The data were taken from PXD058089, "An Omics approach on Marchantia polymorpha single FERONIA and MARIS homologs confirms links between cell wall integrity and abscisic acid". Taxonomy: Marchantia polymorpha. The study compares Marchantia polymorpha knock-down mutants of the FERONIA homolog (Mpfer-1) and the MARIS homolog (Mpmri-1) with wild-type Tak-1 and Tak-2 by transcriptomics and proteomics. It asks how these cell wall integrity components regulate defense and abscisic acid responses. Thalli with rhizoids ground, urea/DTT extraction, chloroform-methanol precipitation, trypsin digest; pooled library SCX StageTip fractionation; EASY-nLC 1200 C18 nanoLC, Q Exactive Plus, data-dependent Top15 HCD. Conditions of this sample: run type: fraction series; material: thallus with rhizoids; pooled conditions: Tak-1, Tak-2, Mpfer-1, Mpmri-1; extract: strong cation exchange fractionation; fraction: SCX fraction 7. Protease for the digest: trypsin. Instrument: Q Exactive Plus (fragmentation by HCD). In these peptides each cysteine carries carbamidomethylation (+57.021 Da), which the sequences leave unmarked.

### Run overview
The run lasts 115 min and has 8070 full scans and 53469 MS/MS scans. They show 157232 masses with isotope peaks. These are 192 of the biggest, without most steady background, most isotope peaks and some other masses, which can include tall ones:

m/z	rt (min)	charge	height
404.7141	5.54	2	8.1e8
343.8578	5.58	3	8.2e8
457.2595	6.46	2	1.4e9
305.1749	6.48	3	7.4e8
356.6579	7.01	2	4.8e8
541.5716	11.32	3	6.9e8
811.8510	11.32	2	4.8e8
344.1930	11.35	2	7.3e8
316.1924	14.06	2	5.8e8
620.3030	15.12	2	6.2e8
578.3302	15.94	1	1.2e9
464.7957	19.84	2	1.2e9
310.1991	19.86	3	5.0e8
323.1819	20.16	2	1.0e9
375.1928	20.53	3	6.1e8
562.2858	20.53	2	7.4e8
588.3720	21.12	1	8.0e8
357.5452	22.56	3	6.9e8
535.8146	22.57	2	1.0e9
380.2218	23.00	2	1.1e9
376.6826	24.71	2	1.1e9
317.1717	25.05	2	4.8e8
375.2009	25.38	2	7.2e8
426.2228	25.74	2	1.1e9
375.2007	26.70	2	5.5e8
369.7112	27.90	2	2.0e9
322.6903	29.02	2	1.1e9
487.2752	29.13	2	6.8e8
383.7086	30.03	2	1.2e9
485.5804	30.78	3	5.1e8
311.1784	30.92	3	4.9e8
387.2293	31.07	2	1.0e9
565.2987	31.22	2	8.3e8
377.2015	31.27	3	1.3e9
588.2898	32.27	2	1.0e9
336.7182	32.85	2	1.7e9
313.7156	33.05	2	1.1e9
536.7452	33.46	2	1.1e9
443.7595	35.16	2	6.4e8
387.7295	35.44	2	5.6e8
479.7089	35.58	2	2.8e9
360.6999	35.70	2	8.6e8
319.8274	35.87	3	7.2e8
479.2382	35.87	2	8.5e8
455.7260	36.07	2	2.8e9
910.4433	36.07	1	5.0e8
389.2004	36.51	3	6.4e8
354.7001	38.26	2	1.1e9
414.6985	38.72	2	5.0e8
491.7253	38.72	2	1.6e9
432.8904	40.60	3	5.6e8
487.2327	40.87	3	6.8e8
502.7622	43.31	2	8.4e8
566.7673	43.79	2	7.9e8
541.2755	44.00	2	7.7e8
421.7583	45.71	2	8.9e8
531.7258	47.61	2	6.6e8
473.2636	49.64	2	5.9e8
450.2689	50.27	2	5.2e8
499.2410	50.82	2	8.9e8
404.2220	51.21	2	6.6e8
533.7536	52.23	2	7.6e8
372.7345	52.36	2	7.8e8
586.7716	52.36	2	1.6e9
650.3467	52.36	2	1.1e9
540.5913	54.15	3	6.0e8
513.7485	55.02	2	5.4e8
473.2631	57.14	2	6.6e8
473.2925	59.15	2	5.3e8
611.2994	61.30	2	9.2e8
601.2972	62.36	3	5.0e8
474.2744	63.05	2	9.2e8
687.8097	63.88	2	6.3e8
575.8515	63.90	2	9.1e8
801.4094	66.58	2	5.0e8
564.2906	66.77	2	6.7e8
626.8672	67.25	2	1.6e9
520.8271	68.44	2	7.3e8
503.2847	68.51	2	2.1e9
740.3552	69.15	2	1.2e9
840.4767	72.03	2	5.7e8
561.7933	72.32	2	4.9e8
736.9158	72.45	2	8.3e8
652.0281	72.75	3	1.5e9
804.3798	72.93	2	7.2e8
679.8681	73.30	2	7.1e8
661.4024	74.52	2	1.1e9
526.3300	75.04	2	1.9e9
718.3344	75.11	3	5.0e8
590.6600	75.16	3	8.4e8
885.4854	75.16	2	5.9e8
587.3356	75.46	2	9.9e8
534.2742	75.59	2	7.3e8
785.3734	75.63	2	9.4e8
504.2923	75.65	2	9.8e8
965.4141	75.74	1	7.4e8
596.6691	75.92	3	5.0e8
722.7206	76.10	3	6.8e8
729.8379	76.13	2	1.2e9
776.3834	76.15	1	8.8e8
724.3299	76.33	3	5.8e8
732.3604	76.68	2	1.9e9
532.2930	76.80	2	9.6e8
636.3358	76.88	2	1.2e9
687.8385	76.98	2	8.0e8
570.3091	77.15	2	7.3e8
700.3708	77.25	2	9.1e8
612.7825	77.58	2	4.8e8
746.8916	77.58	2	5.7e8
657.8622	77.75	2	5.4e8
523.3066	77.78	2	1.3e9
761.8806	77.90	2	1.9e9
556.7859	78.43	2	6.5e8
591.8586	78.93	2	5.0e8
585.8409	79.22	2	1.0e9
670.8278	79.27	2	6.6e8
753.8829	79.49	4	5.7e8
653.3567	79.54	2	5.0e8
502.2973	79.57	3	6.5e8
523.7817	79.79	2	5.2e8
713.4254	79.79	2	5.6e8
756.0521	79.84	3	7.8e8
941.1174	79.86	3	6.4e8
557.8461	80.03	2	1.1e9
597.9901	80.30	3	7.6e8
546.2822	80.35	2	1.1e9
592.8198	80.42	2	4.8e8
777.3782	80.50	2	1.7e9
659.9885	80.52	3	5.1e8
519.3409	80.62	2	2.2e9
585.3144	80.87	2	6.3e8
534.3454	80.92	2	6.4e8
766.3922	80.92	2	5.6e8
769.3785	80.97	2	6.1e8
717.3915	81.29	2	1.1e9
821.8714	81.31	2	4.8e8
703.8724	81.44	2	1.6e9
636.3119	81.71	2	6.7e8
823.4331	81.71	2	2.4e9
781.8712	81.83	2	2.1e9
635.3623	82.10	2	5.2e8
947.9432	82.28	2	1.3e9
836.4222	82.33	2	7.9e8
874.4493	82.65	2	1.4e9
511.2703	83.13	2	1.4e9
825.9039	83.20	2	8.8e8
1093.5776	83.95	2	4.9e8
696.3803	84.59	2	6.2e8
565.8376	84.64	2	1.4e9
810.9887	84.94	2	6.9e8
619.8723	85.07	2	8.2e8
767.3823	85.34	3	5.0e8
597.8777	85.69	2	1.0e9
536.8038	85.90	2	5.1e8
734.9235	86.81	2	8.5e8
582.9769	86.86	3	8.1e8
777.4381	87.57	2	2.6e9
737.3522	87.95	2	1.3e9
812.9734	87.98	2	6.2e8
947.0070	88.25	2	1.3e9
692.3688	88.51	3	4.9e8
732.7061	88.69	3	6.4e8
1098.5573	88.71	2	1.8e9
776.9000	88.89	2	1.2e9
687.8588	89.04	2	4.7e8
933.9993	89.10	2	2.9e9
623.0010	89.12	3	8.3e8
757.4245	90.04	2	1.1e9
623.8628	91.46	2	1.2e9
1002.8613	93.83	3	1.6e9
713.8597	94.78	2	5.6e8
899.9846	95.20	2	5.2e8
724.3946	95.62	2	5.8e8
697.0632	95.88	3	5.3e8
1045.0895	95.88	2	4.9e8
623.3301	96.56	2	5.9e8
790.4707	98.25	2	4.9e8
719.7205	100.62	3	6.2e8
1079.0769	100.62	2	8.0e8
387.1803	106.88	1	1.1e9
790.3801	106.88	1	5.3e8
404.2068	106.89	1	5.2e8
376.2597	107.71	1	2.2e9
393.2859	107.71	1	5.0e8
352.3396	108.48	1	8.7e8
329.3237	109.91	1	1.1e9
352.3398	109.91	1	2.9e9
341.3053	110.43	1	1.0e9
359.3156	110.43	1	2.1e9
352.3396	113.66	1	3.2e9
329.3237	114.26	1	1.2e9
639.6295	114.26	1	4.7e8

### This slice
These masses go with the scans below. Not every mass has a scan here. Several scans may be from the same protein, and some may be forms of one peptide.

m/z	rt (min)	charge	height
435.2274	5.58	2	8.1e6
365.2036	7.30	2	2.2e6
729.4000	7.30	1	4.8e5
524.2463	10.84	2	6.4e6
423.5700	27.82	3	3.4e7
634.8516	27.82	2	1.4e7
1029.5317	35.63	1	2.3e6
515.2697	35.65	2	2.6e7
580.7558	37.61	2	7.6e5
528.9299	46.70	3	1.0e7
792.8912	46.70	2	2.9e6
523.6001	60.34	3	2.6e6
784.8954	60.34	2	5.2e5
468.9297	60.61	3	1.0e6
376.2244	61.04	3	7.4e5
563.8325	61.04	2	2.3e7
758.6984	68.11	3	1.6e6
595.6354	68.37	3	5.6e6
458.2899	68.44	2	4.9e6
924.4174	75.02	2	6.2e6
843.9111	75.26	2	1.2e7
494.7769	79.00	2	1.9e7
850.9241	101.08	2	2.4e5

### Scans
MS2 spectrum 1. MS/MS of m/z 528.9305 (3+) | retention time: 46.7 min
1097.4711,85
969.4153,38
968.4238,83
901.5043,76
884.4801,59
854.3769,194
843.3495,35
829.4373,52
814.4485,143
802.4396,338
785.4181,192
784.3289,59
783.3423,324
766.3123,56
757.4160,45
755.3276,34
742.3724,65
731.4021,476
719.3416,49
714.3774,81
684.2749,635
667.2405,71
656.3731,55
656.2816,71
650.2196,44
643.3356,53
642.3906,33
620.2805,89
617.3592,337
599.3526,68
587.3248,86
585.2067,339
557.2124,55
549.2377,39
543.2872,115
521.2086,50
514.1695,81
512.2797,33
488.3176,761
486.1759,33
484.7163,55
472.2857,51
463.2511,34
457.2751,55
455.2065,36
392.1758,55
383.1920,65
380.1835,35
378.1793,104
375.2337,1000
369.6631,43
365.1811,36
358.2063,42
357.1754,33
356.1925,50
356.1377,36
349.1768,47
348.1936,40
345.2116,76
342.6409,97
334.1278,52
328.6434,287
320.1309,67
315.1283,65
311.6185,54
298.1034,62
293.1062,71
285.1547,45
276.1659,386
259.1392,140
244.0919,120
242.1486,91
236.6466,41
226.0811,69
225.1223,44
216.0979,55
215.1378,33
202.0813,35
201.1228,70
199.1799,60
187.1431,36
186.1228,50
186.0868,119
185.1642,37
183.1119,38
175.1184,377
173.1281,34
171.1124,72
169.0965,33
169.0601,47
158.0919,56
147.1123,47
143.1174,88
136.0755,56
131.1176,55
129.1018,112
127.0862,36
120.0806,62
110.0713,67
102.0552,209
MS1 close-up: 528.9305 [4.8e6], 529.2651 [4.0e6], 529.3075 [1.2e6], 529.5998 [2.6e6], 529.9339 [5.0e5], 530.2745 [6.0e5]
Peptide: NDM[Oxidation]HAVVANELVTR - firm
Source protein: DNA/pantothenate metabolism flavoprotein C-terminal domain-containing protein (AXG93_4666s1290, A0A176W272)
Peak identities:
m/z 175.1184: y1+
m/z 276.1659: y2+
m/z 375.2337: y3+
m/z 488.3176: y4+
m/z 617.3592: y5+
m/z 731.4021: y6+
m/z 802.4396: y7+
m/z 901.5043: y8+
m/z 514.1695: b4+
m/z 585.2067: b5+
m/z 293.1062: b5++
m/z 684.2749: b6+
m/z 342.6409: b6++
m/z 783.3423: b7+
m/z 392.1758: b7++
m/z 854.3769: b8+
m/z 968.4238: b9+
m/z 484.7163: b9++
m/z 1097.4711: b10+
m/z 549.2377: b10++
m/z 158.0919: y1-NH3+
m/z 259.1392: y2-NH3+
m/z 358.2063: y3-NH3+
m/z 599.3526: y5-H2O+
m/z 714.3774: y6-NH3+
m/z 785.4181: y7-NH3+
m/z 884.4801: y8-NH3+
m/z 521.2086: b5-CH4SO+
m/z 620.2805: b6-CH4SO+
m/z 334.1278: b6-NH3++
m/z 719.3416: b7-CH4SO+
m/z 766.3123: b7-NH3+
m/z 202.0813: a2+
m/z 486.1759: a4+
m/z 557.2124: a5+
m/z 656.2816: a6+
m/z 143.1174: internal AV-CO
m/z 171.1124: internal AV
m/z 173.1281: internal VT-CO
m/z 183.1119: internal VT-H2O
m/z 186.0868: internal AN
m/z 201.1228: internal VT
m/z 216.0979: internal NE-CO
m/z 226.0811: internal NE-H2O
m/z 244.0919: internal NE
m/z 285.1547: internal VAN
m/z 315.1283: internal ANE
m/z 356.1377: internal M[Oxidation]HA
m/z 357.1754: internal NEL
m/z 455.2065: internal M[Oxidation]HAV
m/z 102.0552: E immonium
m/z 110.0713: H immonium

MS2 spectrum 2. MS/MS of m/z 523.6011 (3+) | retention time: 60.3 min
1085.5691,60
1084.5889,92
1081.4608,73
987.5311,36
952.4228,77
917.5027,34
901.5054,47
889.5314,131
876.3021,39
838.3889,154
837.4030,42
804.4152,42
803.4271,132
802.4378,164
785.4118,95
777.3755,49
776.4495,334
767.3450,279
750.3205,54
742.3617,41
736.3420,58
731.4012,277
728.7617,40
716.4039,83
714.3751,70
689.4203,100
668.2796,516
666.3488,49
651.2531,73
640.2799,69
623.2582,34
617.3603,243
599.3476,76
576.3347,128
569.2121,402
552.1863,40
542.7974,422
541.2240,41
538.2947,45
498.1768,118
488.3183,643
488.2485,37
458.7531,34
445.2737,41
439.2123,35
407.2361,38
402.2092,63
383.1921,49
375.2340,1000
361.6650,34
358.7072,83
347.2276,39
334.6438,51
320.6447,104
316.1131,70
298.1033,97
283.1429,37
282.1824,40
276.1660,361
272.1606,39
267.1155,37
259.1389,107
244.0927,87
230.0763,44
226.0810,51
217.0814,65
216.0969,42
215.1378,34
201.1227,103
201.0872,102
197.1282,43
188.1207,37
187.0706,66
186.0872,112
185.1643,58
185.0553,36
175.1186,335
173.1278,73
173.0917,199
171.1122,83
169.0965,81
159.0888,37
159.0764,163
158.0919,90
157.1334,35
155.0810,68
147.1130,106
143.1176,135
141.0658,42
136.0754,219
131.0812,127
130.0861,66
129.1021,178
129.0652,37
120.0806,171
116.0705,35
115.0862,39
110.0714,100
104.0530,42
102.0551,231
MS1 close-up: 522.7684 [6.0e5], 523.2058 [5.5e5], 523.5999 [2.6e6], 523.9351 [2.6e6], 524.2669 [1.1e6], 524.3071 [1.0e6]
Compared with scan 1, the neutral mass is about 15.99 Da lighter. Shared peaks include scan 1's y1+, y2+, y3+, y4+, y5+, y6+, y7+ and y8+. Moved by the same mass, divided by the ion's charge: that scan's b4+ to 498.1768, b5+ to 569.2121, b6+ to 668.2796, b6++ to 334.6438, b7+ to 767.3450.
Peptide: NDMHAVVANELVTR - firm
Source protein: DNA/pantothenate metabolism flavoprotein C-terminal domain-containing protein (AXG93_4666s1290, A0A176W272)
Peak identities:
m/z 175.1186: y1+
m/z 276.1660: y2+
m/z 375.2340: y3+
m/z 188.1207: y3++
m/z 488.3183: y4+
m/z 617.3603: y5+
m/z 731.4012: y6+
m/z 802.4378: y7+
m/z 901.5054: y8+
m/z 230.0763: b2+
m/z 498.1768: b4+
m/z 569.2121: b5+
m/z 668.2796: b6+
m/z 334.6438: b6++
m/z 767.3450: b7+
m/z 838.3889: b8+
m/z 952.4228: b9+
m/z 1081.4608: b10+
m/z 158.0919: y1-NH3+
m/z 259.1389: y2-NH3+
m/z 599.3476: y5-H2O+
m/z 714.3751: y6-NH3+
m/z 785.4118: y7-NH3+
m/z 552.1863: b5-NH3+
m/z 651.2531: b6-NH3+
m/z 750.3205: b7-NH3+
m/z 143.1176: internal AV-CO
m/z 171.1122: internal AV
m/z 173.1278: internal VT-CO
m/z 186.0872: internal AN
m/z 201.1227: internal VT
m/z 216.0969: internal NE-CO
m/z 226.0810: internal NE-H2O
m/z 244.0927: internal NE
m/z 407.2361: internal HAVV
m/z 439.2123: internal MHAV
m/z 102.0551: E immonium
m/z 104.0530: M immonium
m/z 110.0714: H immonium
Another precursor seems to contribute: SALSITQSLK (2+, m/z 524.31): y1+ 147.1130, b2+ 159.0764, b3+ 272.1606, y3+ 347.2276, y5+ 576.3347, y6+ 689.4203, y7+ 776.4495, y8+ 889.5314

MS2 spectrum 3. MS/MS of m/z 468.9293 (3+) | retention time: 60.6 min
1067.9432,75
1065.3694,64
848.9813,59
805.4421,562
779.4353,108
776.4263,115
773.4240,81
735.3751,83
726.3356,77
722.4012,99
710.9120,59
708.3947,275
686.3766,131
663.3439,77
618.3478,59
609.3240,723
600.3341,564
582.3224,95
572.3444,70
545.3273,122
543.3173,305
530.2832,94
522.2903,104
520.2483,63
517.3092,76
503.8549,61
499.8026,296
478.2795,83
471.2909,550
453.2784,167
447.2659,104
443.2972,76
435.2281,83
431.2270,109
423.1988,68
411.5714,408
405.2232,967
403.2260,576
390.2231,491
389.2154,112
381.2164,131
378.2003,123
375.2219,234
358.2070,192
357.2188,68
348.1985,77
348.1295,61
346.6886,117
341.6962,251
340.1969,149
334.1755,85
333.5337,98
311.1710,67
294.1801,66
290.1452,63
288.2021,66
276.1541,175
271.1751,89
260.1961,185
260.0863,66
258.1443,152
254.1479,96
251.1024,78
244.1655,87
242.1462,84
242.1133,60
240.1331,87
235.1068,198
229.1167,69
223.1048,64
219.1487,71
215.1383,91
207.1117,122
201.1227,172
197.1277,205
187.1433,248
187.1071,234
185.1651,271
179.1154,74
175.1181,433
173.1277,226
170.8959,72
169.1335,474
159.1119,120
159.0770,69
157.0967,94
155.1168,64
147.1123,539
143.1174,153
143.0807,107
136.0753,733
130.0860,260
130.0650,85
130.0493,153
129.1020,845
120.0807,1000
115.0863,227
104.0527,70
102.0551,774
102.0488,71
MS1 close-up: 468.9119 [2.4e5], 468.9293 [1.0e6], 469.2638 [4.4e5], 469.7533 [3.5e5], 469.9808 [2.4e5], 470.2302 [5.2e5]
Peptide: KAASLEPVSFVEK - firm
Source protein: RNA helicase (Mp_4g08260, A0AAF6B7P4)
Peak identities:
m/z 147.1123: y1+
m/z 276.1541: y2+
m/z 375.2219: y3+
m/z 522.2903: y4+
m/z 609.3240: y5+
m/z 708.3947: y6+
m/z 805.4421: y7+
m/z 403.2260: y7++
m/z 271.1751: b3+
m/z 358.2070: b4+
m/z 471.2909: b5+
m/z 600.3341: b6+
m/z 129.1020: y1-H2O+
m/z 130.0860: y1-NH3+
m/z 258.1443: y2-H2O+
m/z 254.1479: b3-NH3+
m/z 340.1969: b4-H2O+
m/z 453.2784: b5-H2O+
m/z 582.3224: b6-H2O+
m/z 443.2972: a5+
m/z 334.1755: internal VSF
m/z 431.2270: internal PVSF
m/z 102.0551: E immonium
m/z 120.0807: F immonium

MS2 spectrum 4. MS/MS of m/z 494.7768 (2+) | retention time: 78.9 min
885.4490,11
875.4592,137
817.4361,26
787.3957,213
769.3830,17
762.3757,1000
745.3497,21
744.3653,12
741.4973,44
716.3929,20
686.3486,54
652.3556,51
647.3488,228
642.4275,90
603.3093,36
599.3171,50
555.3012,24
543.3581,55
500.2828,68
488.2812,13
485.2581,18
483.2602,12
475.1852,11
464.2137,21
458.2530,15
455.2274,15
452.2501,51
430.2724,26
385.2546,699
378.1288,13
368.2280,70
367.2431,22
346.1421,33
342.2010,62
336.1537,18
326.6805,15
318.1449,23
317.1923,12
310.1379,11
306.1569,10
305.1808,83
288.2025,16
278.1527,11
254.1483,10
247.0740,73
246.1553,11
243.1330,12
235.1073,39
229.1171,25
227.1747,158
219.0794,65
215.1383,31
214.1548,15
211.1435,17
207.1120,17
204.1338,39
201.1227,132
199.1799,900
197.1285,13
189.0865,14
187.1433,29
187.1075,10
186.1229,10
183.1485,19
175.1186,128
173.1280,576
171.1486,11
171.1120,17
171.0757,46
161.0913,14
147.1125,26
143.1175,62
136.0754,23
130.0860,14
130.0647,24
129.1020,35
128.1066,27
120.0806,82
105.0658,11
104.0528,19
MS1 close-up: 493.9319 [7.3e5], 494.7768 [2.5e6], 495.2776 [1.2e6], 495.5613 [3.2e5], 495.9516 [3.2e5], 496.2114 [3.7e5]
Peptide: LIDFDPIR - firm
Source protein: Galactokinase (AXG93_2062s1390, A0A176VDW8)
Peak identities:
m/z 175.1186: y1+
m/z 288.2025: y2+
m/z 385.2546: y3+
m/z 500.2828: y4+
m/z 647.3488: y5+
m/z 762.3757: y6+
m/z 875.4592: y7+
m/z 227.1747: b2+
m/z 342.2010: b3+
m/z 367.2431: y3-H2O+
m/z 368.2280: y3-NH3+
m/z 744.3653: y6-H2O+
m/z 745.3497: y6-NH3+
m/z 199.1799: a2+
m/z 183.1485: internal PI-CO
m/z 201.1227: internal ID-CO
m/z 211.1435: internal PI
m/z 229.1171: internal ID
m/z 378.1288: internal DFD
m/z 120.0806: F immonium

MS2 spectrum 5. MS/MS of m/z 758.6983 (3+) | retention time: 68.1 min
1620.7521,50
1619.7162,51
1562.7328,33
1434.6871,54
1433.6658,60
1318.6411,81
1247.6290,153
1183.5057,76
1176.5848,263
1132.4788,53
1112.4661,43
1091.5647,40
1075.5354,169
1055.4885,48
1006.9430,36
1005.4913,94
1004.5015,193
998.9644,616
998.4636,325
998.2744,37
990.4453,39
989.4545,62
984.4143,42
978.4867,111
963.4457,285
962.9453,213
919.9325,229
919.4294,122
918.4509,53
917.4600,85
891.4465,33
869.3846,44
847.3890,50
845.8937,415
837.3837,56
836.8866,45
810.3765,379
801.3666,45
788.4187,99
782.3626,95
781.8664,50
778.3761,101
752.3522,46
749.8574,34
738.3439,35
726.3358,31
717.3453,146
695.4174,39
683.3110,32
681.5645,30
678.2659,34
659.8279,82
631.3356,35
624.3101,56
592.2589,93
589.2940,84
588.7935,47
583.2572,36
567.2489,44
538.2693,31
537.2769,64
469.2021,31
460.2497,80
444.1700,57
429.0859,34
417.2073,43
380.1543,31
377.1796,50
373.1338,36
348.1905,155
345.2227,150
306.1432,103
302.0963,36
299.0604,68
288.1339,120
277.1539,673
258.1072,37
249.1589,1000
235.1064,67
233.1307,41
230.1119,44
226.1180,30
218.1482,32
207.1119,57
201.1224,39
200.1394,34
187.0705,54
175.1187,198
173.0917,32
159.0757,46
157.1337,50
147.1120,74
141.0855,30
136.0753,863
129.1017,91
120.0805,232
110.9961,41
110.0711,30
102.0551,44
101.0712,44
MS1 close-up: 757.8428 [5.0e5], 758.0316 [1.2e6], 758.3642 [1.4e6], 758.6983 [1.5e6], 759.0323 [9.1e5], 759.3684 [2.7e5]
Peptide: HIGTQSGGMDQAISLM[Oxidation]ADAGVAK - good
Source protein: Galactokinase (AXG93_2062s1390, A0A176VDW8)
Peak identities:
m/z 147.1120: y1+
m/z 218.1482: y2+
m/z 631.3356: y7+
m/z 778.3761: y8+
m/z 891.4465: y9+
m/z 978.4867: y10+
m/z 1091.5647: y11+
m/z 537.2769: b5+
m/z 624.3101: b6+
m/z 738.3439: b8+
m/z 869.3846: b9+
m/z 984.4143: b10+
m/z 1112.4661: b11+
m/z 1183.5057: b12+
m/z 592.2589: b12++
m/z 129.1017: y1-H2O+
m/z 200.1394: y2-H2O+
m/z 201.1224: y2-NH3+
m/z 583.2572: b12-H2O++
m/z 683.3110: b14-H2O++
m/z 1055.4885: b22-H2O++
m/z 101.0712: Q immonium
m/z 110.0711: H immonium

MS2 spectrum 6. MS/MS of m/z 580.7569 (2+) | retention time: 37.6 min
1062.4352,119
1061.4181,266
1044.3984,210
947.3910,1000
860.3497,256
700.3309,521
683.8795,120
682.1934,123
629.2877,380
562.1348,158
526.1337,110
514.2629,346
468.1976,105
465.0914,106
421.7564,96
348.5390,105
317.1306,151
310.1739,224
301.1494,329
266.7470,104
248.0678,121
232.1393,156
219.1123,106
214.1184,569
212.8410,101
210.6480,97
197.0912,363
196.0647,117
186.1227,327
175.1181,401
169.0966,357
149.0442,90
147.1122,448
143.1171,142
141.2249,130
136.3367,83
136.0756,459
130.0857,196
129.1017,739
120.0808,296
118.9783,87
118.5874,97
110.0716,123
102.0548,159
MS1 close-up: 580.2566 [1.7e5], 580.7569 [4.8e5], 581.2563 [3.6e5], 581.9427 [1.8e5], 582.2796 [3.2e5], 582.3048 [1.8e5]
Peptide: unidentified

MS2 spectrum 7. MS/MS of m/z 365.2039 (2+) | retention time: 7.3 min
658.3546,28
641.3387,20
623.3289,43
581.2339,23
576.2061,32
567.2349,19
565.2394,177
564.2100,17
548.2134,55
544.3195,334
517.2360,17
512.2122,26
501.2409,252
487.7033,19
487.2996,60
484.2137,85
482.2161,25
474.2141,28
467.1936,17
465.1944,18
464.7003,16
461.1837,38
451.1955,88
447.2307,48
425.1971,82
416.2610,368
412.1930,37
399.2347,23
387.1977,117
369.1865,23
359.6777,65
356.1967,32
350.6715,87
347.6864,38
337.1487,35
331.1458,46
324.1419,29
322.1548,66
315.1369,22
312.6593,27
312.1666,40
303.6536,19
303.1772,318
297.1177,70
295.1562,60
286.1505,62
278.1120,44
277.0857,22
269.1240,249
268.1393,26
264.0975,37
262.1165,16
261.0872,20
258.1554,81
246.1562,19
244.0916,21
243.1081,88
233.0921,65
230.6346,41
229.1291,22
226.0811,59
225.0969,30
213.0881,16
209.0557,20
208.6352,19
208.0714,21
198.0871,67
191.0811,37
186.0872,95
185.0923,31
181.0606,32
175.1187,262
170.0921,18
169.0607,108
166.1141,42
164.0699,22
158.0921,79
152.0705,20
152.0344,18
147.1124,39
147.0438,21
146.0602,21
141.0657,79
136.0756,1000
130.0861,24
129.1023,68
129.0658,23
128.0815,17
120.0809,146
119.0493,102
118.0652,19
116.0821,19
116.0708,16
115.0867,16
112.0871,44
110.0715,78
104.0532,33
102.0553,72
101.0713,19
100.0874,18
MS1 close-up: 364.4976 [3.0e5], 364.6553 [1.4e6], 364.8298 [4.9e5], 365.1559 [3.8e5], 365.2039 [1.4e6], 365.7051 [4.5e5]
Peptide: ANGALGAR - firm
Source protein: Galactokinase (AXG93_2062s1390, A0A176VDW8)
Peak identities:
m/z 175.1187: y1+
m/z 246.1562: y2+
m/z 303.1772: y3+
m/z 416.2610: y4+
m/z 208.6352: y4++
m/z 487.2996: y5+
m/z 544.3195: y6+
m/z 186.0872: b2+
m/z 243.1081: b3+
m/z 229.1291: y2-NH3+
m/z 286.1505: y3-NH3+
m/z 399.2347: y4-NH3+
m/z 641.3387: y7-NH3+
m/z 169.0607: b2-NH3+
m/z 225.0969: b3-H2O+
m/z 226.0811: b3-NH3+
m/z 297.1177: b4-NH3+
m/z 158.0921: a2+
m/z 356.1967: p-H2O++
m/z 112.0871: R-NH3 immonium

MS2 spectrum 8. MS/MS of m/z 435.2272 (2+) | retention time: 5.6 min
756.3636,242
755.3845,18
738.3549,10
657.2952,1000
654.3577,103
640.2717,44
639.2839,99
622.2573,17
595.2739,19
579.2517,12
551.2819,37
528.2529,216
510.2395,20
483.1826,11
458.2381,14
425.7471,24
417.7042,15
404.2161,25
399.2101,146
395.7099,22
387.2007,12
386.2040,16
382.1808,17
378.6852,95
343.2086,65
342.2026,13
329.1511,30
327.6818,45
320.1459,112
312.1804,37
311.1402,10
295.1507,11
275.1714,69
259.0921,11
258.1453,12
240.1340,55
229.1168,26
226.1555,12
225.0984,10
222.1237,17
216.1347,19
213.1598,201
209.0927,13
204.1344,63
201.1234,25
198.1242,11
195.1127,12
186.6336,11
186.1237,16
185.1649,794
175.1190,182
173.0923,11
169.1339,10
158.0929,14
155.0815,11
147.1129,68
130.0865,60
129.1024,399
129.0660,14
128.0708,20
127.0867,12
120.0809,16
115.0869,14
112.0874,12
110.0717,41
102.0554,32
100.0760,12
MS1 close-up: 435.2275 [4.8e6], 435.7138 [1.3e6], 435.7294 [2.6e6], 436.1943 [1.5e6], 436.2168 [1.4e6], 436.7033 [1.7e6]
Peptide: LVEESHR - firm
Source protein: Ubiquitin thioesterase OTU (AXG93_2528s1530, A0A176WNU7)
Peak identities:
m/z 175.1190: y1+
m/z 312.1804: y2+
m/z 399.2101: y3+
m/z 528.2529: y4+
m/z 657.2952: y5+
m/z 329.1511: y5++
m/z 756.3636: y6+
m/z 378.6852: y6++
m/z 213.1598: b2+
m/z 342.2026: b3+
m/z 158.0929: y1-NH3+
m/z 295.1507: y2-NH3+
m/z 382.1808: y3-NH3+
m/z 510.2395: y4-H2O+
m/z 639.2839: y5-H2O+
m/z 640.2717: y5-NH3+
m/z 320.1459: y5-H2O++
m/z 738.3549: y6-H2O+
m/z 185.1649: a2+
m/z 201.1234: internal VE-CO
m/z 225.0984: internal SH
m/z 229.1168: internal VE
m/z 259.0921: internal EE
m/z 483.1826: internal EESH
m/z 102.0554: E immonium
m/z 110.0717: H immonium
m/z 112.0874: R-NH3 immonium

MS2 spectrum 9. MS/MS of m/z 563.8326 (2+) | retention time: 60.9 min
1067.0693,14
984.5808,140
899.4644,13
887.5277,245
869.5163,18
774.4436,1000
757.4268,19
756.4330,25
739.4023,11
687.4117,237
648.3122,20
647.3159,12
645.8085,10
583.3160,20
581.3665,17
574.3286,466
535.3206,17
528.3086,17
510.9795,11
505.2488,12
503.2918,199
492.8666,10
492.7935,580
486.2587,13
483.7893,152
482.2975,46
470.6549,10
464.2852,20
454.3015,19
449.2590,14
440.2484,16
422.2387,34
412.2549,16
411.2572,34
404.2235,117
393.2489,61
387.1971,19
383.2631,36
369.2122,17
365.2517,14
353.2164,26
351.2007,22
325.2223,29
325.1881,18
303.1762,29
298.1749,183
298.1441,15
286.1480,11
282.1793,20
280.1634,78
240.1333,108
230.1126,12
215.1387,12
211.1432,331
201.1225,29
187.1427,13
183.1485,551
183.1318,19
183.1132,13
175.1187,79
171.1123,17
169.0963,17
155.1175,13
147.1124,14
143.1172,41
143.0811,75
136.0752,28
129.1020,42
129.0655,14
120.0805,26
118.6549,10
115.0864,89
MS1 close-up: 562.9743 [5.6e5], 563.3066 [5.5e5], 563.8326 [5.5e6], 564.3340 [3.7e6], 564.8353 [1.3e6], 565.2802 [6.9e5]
Peptide: AAPLSLAVTQR - firm
Source protein: 3-hydroxyisobutyryl-CoA hydrolase (AXG93_1587s1180, A0A176WP46)
Peak identities:
m/z 175.1187: y1+
m/z 303.1762: y2+
m/z 404.2235: y3+
m/z 503.2918: y4+
m/z 574.3286: y5+
m/z 687.4117: y6+
m/z 774.4436: y7+
m/z 887.5277: y8+
m/z 984.5808: y9+
m/z 492.7935: y9++
m/z 528.3086: y10++
m/z 143.0811: b2+
m/z 240.1333: b3+
m/z 353.2164: b4+
m/z 440.2484: b5+
m/z 286.1480: y2-NH3+
m/z 387.1971: y3-NH3+
m/z 756.4330: y7-H2O+
m/z 869.5163: y8-H2O+
m/z 483.7893: y9-H2O++
m/z 422.2387: b5-H2O+
m/z 535.3206: b6-H2O+
m/z 115.0864: a2+
m/z 325.2223: a4+
m/z 412.2549: a5+
m/z 143.1172: internal AV-CO
m/z 169.0963: internal AP
m/z 171.1123: internal AV
m/z 183.1132: internal LS-H2O
m/z 183.1485: internal PL-CO
m/z 201.1225: internal LS
m/z 211.1432: internal PL
m/z 230.1126: internal TQ
m/z 280.1634: internal PLS-H2O
m/z 282.1793: internal APL
m/z 298.1749: internal PLS
m/z 369.2122: internal APLS
m/z 411.2572: internal PLSL
m/z 482.2975: internal PLSLA
m/z 581.3665: internal PLSLAV

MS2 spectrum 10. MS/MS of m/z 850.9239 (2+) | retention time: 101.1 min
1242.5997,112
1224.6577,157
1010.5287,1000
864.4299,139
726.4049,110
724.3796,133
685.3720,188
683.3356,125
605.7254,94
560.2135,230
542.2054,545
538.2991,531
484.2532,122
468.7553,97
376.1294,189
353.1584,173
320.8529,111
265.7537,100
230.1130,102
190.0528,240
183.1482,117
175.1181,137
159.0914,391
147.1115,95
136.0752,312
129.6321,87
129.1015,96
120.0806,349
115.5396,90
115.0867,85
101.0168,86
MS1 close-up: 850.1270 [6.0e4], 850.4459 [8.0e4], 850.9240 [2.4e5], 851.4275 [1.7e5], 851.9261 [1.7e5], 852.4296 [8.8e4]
Peptide: [Acetyl]-M[Oxidation]WTTIPEVFPFFK - firm
Source protein: Uncharacterized protein (AXG93_2253s1090, A0A176VS51)
Peak identities:
m/z 147.1115: y1+
m/z 538.2991: y4+
m/z 685.3720: y5+
m/z 1010.5287: y8+
m/z 1224.6577: y10+
m/z 190.0528: b1+
m/z 376.1294: b2+
m/z 129.1015: y1-H2O+
m/z 560.2135: b4-H2O+
m/z 120.0806: F immonium
m/z 159.0914: W immonium

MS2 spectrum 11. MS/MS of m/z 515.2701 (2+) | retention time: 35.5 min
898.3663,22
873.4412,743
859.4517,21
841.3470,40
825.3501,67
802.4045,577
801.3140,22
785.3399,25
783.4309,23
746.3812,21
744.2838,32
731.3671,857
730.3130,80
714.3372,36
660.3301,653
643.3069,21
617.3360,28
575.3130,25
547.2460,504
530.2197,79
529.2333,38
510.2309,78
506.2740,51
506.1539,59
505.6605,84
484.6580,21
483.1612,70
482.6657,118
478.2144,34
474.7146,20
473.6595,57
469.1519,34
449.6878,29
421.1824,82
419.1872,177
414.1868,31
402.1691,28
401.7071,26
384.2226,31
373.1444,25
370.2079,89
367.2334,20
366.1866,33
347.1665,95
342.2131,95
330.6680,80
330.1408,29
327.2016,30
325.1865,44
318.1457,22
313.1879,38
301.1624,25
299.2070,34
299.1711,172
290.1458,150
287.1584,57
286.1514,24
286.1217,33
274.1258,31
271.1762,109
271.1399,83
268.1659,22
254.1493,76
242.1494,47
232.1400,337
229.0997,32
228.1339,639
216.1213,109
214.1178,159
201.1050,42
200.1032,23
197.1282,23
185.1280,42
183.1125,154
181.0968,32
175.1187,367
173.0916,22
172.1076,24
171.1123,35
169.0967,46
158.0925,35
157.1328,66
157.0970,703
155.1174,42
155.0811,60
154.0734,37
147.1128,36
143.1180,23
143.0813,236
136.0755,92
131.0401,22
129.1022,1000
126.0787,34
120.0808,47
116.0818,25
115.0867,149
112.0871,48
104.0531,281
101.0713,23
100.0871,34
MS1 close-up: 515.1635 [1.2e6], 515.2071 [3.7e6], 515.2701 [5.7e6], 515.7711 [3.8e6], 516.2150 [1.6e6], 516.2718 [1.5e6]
Peptide: GVAAALQEDR - firm
Source protein: 3-hydroxyisobutyryl-CoA hydrolase (AXG93_1587s1180, A0A176WP46)
Peak identities:
m/z 175.1187: y1+
m/z 290.1458: y2+
m/z 419.1872: y3+
m/z 547.2460: y4+
m/z 660.3301: y5+
m/z 330.6680: y5++
m/z 731.3671: y6+
m/z 366.1866: y6++
m/z 802.4045: y7+
m/z 401.7071: y7++
m/z 873.4412: y8+
m/z 157.0970: b2+
m/z 228.1339: b3+
m/z 299.1711: b4+
m/z 370.2079: b5+
m/z 158.0925: y1-NH3+
m/z 529.2333: y4-H2O+
m/z 530.2197: y4-NH3+
m/z 643.3069: y5-NH3+
m/z 714.3372: y6-NH3+
m/z 129.1022: a2+
m/z 271.1762: a4+
m/z 342.2131: a5+
m/z 115.0867: internal AA-CO
m/z 143.0813: internal AA
m/z 143.1180: internal VA-CO
m/z 157.1328: internal AL-CO
m/z 171.1123: internal VA
m/z 185.1280: internal AL
m/z 214.1178: internal AAA
m/z 242.1494: internal LQ
m/z 313.1879: internal ALQ
m/z 327.2016: internal AAAL
m/z 384.2226: internal AALQ
m/z 101.0713: Q immonium
m/z 112.0871: R-NH3 immonium

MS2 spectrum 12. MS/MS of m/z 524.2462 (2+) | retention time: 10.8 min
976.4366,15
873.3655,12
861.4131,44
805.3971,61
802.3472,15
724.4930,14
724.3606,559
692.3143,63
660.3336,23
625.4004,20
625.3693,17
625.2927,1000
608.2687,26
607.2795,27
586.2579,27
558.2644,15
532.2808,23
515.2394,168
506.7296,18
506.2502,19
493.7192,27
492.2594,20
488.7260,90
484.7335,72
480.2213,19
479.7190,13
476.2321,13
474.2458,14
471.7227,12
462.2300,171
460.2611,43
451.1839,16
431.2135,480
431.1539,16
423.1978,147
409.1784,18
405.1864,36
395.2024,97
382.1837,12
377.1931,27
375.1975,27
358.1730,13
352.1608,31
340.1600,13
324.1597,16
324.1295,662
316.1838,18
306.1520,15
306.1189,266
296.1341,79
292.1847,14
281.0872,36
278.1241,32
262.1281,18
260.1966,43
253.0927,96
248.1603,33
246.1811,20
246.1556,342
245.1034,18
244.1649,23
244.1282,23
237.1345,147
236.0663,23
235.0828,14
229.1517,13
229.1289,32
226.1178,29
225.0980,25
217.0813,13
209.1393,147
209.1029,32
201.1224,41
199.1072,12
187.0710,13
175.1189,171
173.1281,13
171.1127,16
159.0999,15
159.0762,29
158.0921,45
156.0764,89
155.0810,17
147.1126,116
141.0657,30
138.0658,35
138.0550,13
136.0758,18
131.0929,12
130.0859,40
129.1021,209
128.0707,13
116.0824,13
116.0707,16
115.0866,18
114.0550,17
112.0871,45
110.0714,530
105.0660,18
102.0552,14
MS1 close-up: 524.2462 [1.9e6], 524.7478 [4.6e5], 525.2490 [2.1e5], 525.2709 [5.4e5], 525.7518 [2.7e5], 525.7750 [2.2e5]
Peptide: ADHVYSEAR - firm
Source protein: Galactokinase (AXG93_2062s1390, A0A176VDW8)
Peak identities:
m/z 175.1189: y1+
m/z 246.1556: y2+
m/z 375.1975: y3+
m/z 462.2300: y4+
m/z 625.2927: y5+
m/z 724.3606: y6+
m/z 861.4131: y7+
m/z 431.2135: y7++
m/z 488.7260: y8++
m/z 187.0710: b2+
m/z 324.1295: b3+
m/z 423.1978: b4+
m/z 586.2579: b5+
m/z 873.3655: b8+
m/z 158.0921: y1-NH3+
m/z 229.1289: y2-NH3+
m/z 358.1730: y3-NH3+
m/z 607.2795: y5-H2O+
m/z 608.2687: y5-NH3+
m/z 479.7190: y8-H2O++
m/z 306.1189: b3-H2O+
m/z 405.1864: b4-H2O+
m/z 159.0762: a2+
m/z 296.1341: a3+
m/z 395.2024: a4+
m/z 558.2644: a5+
m/z 515.2394: p-H2O++
m/z 209.1393: internal HV-CO
m/z 217.0813: internal SE
m/z 225.0980: internal DH-CO
m/z 237.1345: internal HV
m/z 253.0927: internal DH
m/z 352.1608: internal DHV
m/z 451.1839: internal YSEA
m/z 102.0552: E immonium
m/z 110.0714: H immonium
m/z 112.0871: R-NH3 immonium
m/z 136.0758: Y immonium

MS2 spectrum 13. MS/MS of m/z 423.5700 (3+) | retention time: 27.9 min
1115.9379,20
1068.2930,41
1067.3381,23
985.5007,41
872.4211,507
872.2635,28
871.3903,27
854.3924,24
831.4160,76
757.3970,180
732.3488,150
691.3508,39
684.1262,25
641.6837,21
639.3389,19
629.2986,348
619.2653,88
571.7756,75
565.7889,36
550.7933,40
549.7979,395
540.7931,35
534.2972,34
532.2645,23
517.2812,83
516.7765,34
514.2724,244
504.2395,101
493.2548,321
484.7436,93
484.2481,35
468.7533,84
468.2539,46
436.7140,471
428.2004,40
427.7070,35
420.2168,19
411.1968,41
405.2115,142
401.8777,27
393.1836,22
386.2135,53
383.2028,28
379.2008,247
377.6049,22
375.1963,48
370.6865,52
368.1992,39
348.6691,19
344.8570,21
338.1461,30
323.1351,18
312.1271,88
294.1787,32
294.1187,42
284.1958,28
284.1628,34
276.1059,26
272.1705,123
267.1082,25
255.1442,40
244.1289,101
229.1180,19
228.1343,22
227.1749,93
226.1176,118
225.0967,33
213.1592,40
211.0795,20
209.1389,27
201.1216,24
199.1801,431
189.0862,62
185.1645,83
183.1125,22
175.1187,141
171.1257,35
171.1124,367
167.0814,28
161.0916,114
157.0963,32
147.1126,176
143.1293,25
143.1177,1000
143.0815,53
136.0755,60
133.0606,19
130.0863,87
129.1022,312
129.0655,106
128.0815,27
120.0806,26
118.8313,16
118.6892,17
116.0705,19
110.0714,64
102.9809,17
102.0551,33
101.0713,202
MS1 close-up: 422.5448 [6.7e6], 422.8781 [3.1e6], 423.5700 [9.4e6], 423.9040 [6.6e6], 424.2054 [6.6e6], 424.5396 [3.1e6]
Peptide: AVLIDKDQNPR - firm
Source protein: 3-hydroxyisobutyryl-CoA hydrolase (AXG93_1587s1180, A0A176WP46)
Peak identities:
m/z 175.1187: y1+
m/z 272.1705: y2+
m/z 386.2135: y3+
m/z 514.2724: y4+
m/z 629.2986: y5+
m/z 757.3970: y6+
m/z 379.2008: y6++
m/z 872.4211: y7+
m/z 436.7140: y7++
m/z 985.5007: y8+
m/z 493.2548: y8++
m/z 549.7979: y9++
m/z 171.1124: b2+
m/z 284.1958: b3+
m/z 255.1442: y2-NH3+
m/z 370.6865: y6-NH3++
m/z 427.7070: y7-H2O++
m/z 428.2004: y7-NH3++
m/z 484.2481: y8-H2O++
m/z 484.7436: y8-NH3++
m/z 540.7931: y9-H2O++
m/z 143.1177: a2+
m/z 185.1645: internal VL-CO
m/z 199.1801: internal LI-CO
m/z 201.1216: internal ID-CO
m/z 213.1592: internal VL
m/z 227.1749: internal LI
m/z 229.1180: internal ID
m/z 244.1289: internal DK
m/z 101.0713: Q immonium
Another precursor seems to contribute: GASSHVLDEAER (3+, m/z 424.21): b2+ 129.0655, y3+ 375.1963, y4+ 504.2395, y5+ 619.2653, y6+ 732.3488, y7+ 831.4160

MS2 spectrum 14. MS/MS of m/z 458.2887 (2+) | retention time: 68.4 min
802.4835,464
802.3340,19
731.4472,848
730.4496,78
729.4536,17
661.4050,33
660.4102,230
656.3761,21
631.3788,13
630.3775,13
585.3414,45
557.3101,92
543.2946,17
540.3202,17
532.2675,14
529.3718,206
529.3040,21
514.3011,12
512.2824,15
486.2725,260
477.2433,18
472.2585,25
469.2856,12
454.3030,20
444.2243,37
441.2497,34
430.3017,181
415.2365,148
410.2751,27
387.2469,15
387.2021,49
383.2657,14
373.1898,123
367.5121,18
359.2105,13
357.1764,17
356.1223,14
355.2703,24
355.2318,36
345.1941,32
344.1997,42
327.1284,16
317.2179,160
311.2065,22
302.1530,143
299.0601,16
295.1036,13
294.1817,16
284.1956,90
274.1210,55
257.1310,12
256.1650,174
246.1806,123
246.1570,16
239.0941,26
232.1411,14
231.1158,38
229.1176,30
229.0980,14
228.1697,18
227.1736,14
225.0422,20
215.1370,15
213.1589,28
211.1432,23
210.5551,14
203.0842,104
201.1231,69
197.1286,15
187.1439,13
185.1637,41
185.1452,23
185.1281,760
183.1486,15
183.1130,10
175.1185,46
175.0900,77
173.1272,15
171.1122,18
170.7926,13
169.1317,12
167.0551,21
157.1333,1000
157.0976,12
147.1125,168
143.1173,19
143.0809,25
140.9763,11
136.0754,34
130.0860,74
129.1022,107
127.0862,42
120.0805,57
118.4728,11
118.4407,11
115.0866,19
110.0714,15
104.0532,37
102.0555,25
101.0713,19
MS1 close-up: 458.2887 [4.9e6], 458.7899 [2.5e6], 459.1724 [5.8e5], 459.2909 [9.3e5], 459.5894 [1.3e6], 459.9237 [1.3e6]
Peptide: LAAMVLAVK - firm
Source protein: Galactokinase (AXG93_2062s1390, A0A176VDW8)
Peak identities:
m/z 147.1125: y1+
m/z 246.1806: y2+
m/z 317.2179: y3+
m/z 430.3017: y4+
m/z 529.3718: y5+
m/z 660.4102: y6+
m/z 731.4472: y7+
m/z 802.4835: y8+
m/z 185.1281: b2+
m/z 256.1650: b3+
m/z 387.2021: b4+
m/z 486.2725: b5+
m/z 129.1022: y1-H2O+
m/z 130.0860: y1-NH3+
m/z 157.1333: a2+
m/z 228.1697: a3+
m/z 359.2105: a4+
m/z 115.0866: internal AA-CO
m/z 143.0809: internal AA
m/z 143.1173: internal AV-CO
m/z 171.1122: internal AV
m/z 175.0900: internal AM-CO
m/z 185.1637: internal VL-CO
m/z 203.0842: internal AM
m/z 213.1589: internal VL
m/z 231.1158: internal MV
m/z 274.1210: internal AAM
m/z 284.1956: internal VLA
m/z 302.1530: internal AMV
m/z 344.1997: internal MVL
m/z 373.1898: internal AAMV
m/z 383.2657: internal VLAV
m/z 415.2365: internal AMVL
m/z 104.0532: M immonium

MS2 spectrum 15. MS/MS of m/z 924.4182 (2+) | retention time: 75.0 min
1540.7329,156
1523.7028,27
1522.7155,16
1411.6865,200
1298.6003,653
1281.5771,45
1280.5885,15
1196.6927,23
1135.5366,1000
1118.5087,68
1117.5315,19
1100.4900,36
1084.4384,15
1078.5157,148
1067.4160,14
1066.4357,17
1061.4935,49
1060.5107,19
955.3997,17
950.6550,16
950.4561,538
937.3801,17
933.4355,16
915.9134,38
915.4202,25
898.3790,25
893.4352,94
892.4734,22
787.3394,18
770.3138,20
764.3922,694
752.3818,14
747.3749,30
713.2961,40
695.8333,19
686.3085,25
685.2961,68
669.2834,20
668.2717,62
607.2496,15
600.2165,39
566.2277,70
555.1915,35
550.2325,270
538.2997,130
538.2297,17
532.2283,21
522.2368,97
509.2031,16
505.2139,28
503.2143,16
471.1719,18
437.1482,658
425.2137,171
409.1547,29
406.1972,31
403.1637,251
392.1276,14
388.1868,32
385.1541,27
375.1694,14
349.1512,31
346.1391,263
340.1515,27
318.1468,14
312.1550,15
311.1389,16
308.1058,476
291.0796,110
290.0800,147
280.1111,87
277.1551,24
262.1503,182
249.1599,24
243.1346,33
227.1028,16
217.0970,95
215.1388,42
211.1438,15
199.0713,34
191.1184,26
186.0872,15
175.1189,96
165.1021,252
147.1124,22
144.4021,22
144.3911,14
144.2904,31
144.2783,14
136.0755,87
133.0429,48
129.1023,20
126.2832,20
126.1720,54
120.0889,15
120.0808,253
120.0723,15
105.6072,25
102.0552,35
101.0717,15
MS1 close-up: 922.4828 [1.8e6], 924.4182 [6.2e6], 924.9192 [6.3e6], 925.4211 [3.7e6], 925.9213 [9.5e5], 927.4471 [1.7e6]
Peptide: FCELYGQGEPELYSR - firm
Source protein: Galactokinase (AXG93_2062s1390, A0A176VDW8)
Peak identities:
m/z 175.1189: y1+
m/z 262.1503: y2+
m/z 425.2137: y3+
m/z 538.2997: y4+
m/z 764.3922: y6+
m/z 893.4352: y7+
m/z 950.4561: y8+
m/z 1078.5157: y9+
m/z 1135.5366: y10+
m/z 1298.6003: y11+
m/z 1411.6865: y12+
m/z 1540.7329: y13+
m/z 308.1058: b2+
m/z 437.1482: b3+
m/z 550.2325: b4+
m/z 713.2961: b5+
m/z 770.3138: b6+
m/z 898.3790: b7+
m/z 955.3997: b8+
m/z 1084.4384: b9+
m/z 933.4355: y8-NH3+
m/z 1060.5107: y9-H2O+
m/z 1061.4935: y9-NH3+
m/z 1117.5315: y10-H2O+
m/z 1118.5087: y10-NH3+
m/z 1280.5885: y11-H2O+
m/z 1281.5771: y11-NH3+
m/z 1522.7155: y13-H2O+
m/z 1523.7028: y13-NH3+
m/z 937.3801: b8-H2O+
m/z 1066.4357: b9-H2O+
m/z 1067.4160: b9-NH3+
m/z 280.1111: a2+
m/z 409.1547: a3+
m/z 522.2368: a4+
m/z 685.2961: a5+
m/z 186.0872: internal GQ
m/z 215.1388: internal EL-CO
m/z 227.1028: internal EP
m/z 243.1346: internal EL
m/z 249.1599: internal LY-CO
m/z 277.1551: internal LY
m/z 290.0800: internal CE
m/z 349.1512: internal YGQ
m/z 385.1541: internal CEL-H2O
m/z 388.1868: internal ELY-H2O
m/z 403.1637: internal CEL
m/z 406.1972: internal ELY
m/z 566.2277: internal CELY
m/z 101.0717: Q immonium
m/z 102.0552: E immonium
m/z 120.0808: F immonium
m/z 133.0429: C(cam) immonium
m/z 136.0755: Y immonium

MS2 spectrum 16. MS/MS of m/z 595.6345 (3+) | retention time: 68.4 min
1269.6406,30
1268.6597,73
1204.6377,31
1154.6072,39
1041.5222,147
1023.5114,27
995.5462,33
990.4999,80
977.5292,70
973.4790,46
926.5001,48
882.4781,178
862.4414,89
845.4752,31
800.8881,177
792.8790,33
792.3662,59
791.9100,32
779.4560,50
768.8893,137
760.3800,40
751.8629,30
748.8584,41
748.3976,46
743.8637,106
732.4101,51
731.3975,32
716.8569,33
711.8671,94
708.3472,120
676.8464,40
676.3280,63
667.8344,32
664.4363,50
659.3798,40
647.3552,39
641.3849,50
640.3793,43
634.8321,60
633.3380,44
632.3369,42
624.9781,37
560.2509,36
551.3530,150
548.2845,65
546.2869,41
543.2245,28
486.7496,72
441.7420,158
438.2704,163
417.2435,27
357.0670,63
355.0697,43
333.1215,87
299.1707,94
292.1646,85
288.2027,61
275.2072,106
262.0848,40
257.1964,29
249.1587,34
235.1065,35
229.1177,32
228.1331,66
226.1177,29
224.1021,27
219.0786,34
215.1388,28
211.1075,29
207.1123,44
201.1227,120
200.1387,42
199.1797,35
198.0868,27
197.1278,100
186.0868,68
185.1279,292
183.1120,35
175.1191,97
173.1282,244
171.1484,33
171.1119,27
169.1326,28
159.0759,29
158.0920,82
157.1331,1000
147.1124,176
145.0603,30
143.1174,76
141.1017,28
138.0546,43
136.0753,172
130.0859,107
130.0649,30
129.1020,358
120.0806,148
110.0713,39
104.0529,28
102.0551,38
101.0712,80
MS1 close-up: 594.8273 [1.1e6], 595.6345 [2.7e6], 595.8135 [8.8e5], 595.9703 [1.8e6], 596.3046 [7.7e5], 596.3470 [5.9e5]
Peptide: ALNAM[Oxidation]NLDM[Oxidation]DIIYKK - firm
Source protein: 3-hydroxyisobutyryl-CoA hydrolase (AXG93_1587s1180, A0A176WP46)
Peak identities:
m/z 147.1124: y1+
m/z 275.2072: y2+
m/z 438.2704: y3+
m/z 551.3530: y4+
m/z 664.4363: y5+
m/z 926.5001: y7+
m/z 1041.5222: y8+
m/z 1154.6072: y9+
m/z 1268.6597: y10+
m/z 634.8321: y10++
m/z 708.3472: y11++
m/z 743.8637: y12++
m/z 800.8881: y13++
m/z 185.1279: b2+
m/z 299.1707: b3+
m/z 129.1020: y1-H2O+
m/z 130.0859: y1-NH3+
m/z 257.1964: y2-H2O+
m/z 977.5292: y8-CH4SO+
m/z 1023.5114: y8-H2O+
m/z 711.8671: y12-CH4SO++
m/z 768.8893: y13-CH4SO++
m/z 792.3662: y13-NH3++
m/z 157.1331: a2+
m/z 158.0920: internal NA-CO
m/z 186.0868: internal NA
m/z 200.1387: internal LN-CO
m/z 201.1227: internal LD-CO
m/z 219.0786: internal AM[Oxidation]
m/z 228.1331: internal LN
m/z 229.1177: internal LD
m/z 262.0848: internal M[Oxidation]N
m/z 292.1646: internal YK
m/z 333.1215: internal NAM[Oxidation]
m/z 104.0529: M immonium
m/z 136.0753: Y immonium

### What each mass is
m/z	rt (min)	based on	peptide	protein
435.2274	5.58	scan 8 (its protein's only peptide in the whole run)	LVEESHR	Ubiquitin thioesterase OTU (A0A176WNU7) (rests on one peptide)
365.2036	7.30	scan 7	ANGALGAR	Galactokinase (A0A176VDW8)
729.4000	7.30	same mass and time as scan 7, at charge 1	ANGALGAR	Galactokinase (A0A176VDW8)
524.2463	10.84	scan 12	ADHVYSEAR	Galactokinase (A0A176VDW8)
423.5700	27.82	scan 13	AVLIDKDQNPR	3-hydroxyisobutyryl-CoA hydrolase (A0A176WP46)
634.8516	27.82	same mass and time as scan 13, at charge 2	AVLIDKDQNPR	3-hydroxyisobutyryl-CoA hydrolase (A0A176WP46)
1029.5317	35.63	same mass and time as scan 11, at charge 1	GVAAALQEDR	3-hydroxyisobutyryl-CoA hydrolase (A0A176WP46)
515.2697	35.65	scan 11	GVAAALQEDR	3-hydroxyisobutyryl-CoA hydrolase (A0A176WP46)
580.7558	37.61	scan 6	unknown	-
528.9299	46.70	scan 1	NDM[Oxidation]HAVVANELVTR	DNA/pantothenate metabolism flavoprotein C-terminal domain-containing protein (A0A176W272)
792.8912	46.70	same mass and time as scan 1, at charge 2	NDM[Oxidation]HAVVANELVTR	DNA/pantothenate metabolism flavoprotein C-terminal domain-containing protein (A0A176W272)
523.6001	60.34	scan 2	NDMHAVVANELVTR	DNA/pantothenate metabolism flavoprotein C-terminal domain-containing protein (A0A176W272)
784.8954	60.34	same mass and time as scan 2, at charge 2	NDMHAVVANELVTR	DNA/pantothenate metabolism flavoprotein C-terminal domain-containing protein (A0A176W272)
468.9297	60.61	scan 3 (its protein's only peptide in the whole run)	KAASLEPVSFVEK	RNA helicase (A0AAF6B7P4) (rests on one peptide)
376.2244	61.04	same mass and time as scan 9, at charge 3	AAPLSLAVTQR	3-hydroxyisobutyryl-CoA hydrolase (A0A176WP46)
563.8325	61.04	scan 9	AAPLSLAVTQR	3-hydroxyisobutyryl-CoA hydrolase (A0A176WP46)
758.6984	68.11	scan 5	HIGTQSGGMDQAISLM[Oxidation]ADAGVAK	Galactokinase (A0A176VDW8)
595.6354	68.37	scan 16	ALNAM[Oxidation]NLDM[Oxidation]DIIYKK	3-hydroxyisobutyryl-CoA hydrolase (A0A176WP46)
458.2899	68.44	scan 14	LAAMVLAVK	Galactokinase (A0A176VDW8)
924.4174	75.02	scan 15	FCELYGQGEPELYSR	Galactokinase (A0A176VDW8)
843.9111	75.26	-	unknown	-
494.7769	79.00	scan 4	LIDFDPIR	Galactokinase (A0A176VDW8)
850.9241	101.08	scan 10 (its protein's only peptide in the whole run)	[Acetyl]-M[Oxidation]WTTIPEVFPFFK	Uncharacterized protein (A0A176VS51) (rests on one peptide)

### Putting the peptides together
- Scans 4, 5, 7, 12, 14 and 15: 6 peptides of Galactokinase (AXG93_2062s1390, A0A176VDW8). These scans cover residues 147-161, 318-348, 388-396, 481-489 and 542-549 of its 612 residues.
- Scans 9, 11, 13 and 16: 4 peptides of 3-hydroxyisobutyryl-CoA hydrolase (AXG93_1587s1180, A0A176WP46). These scans cover residues 34-48, 80-89, 291-301 and 346-356 of its 384 residues.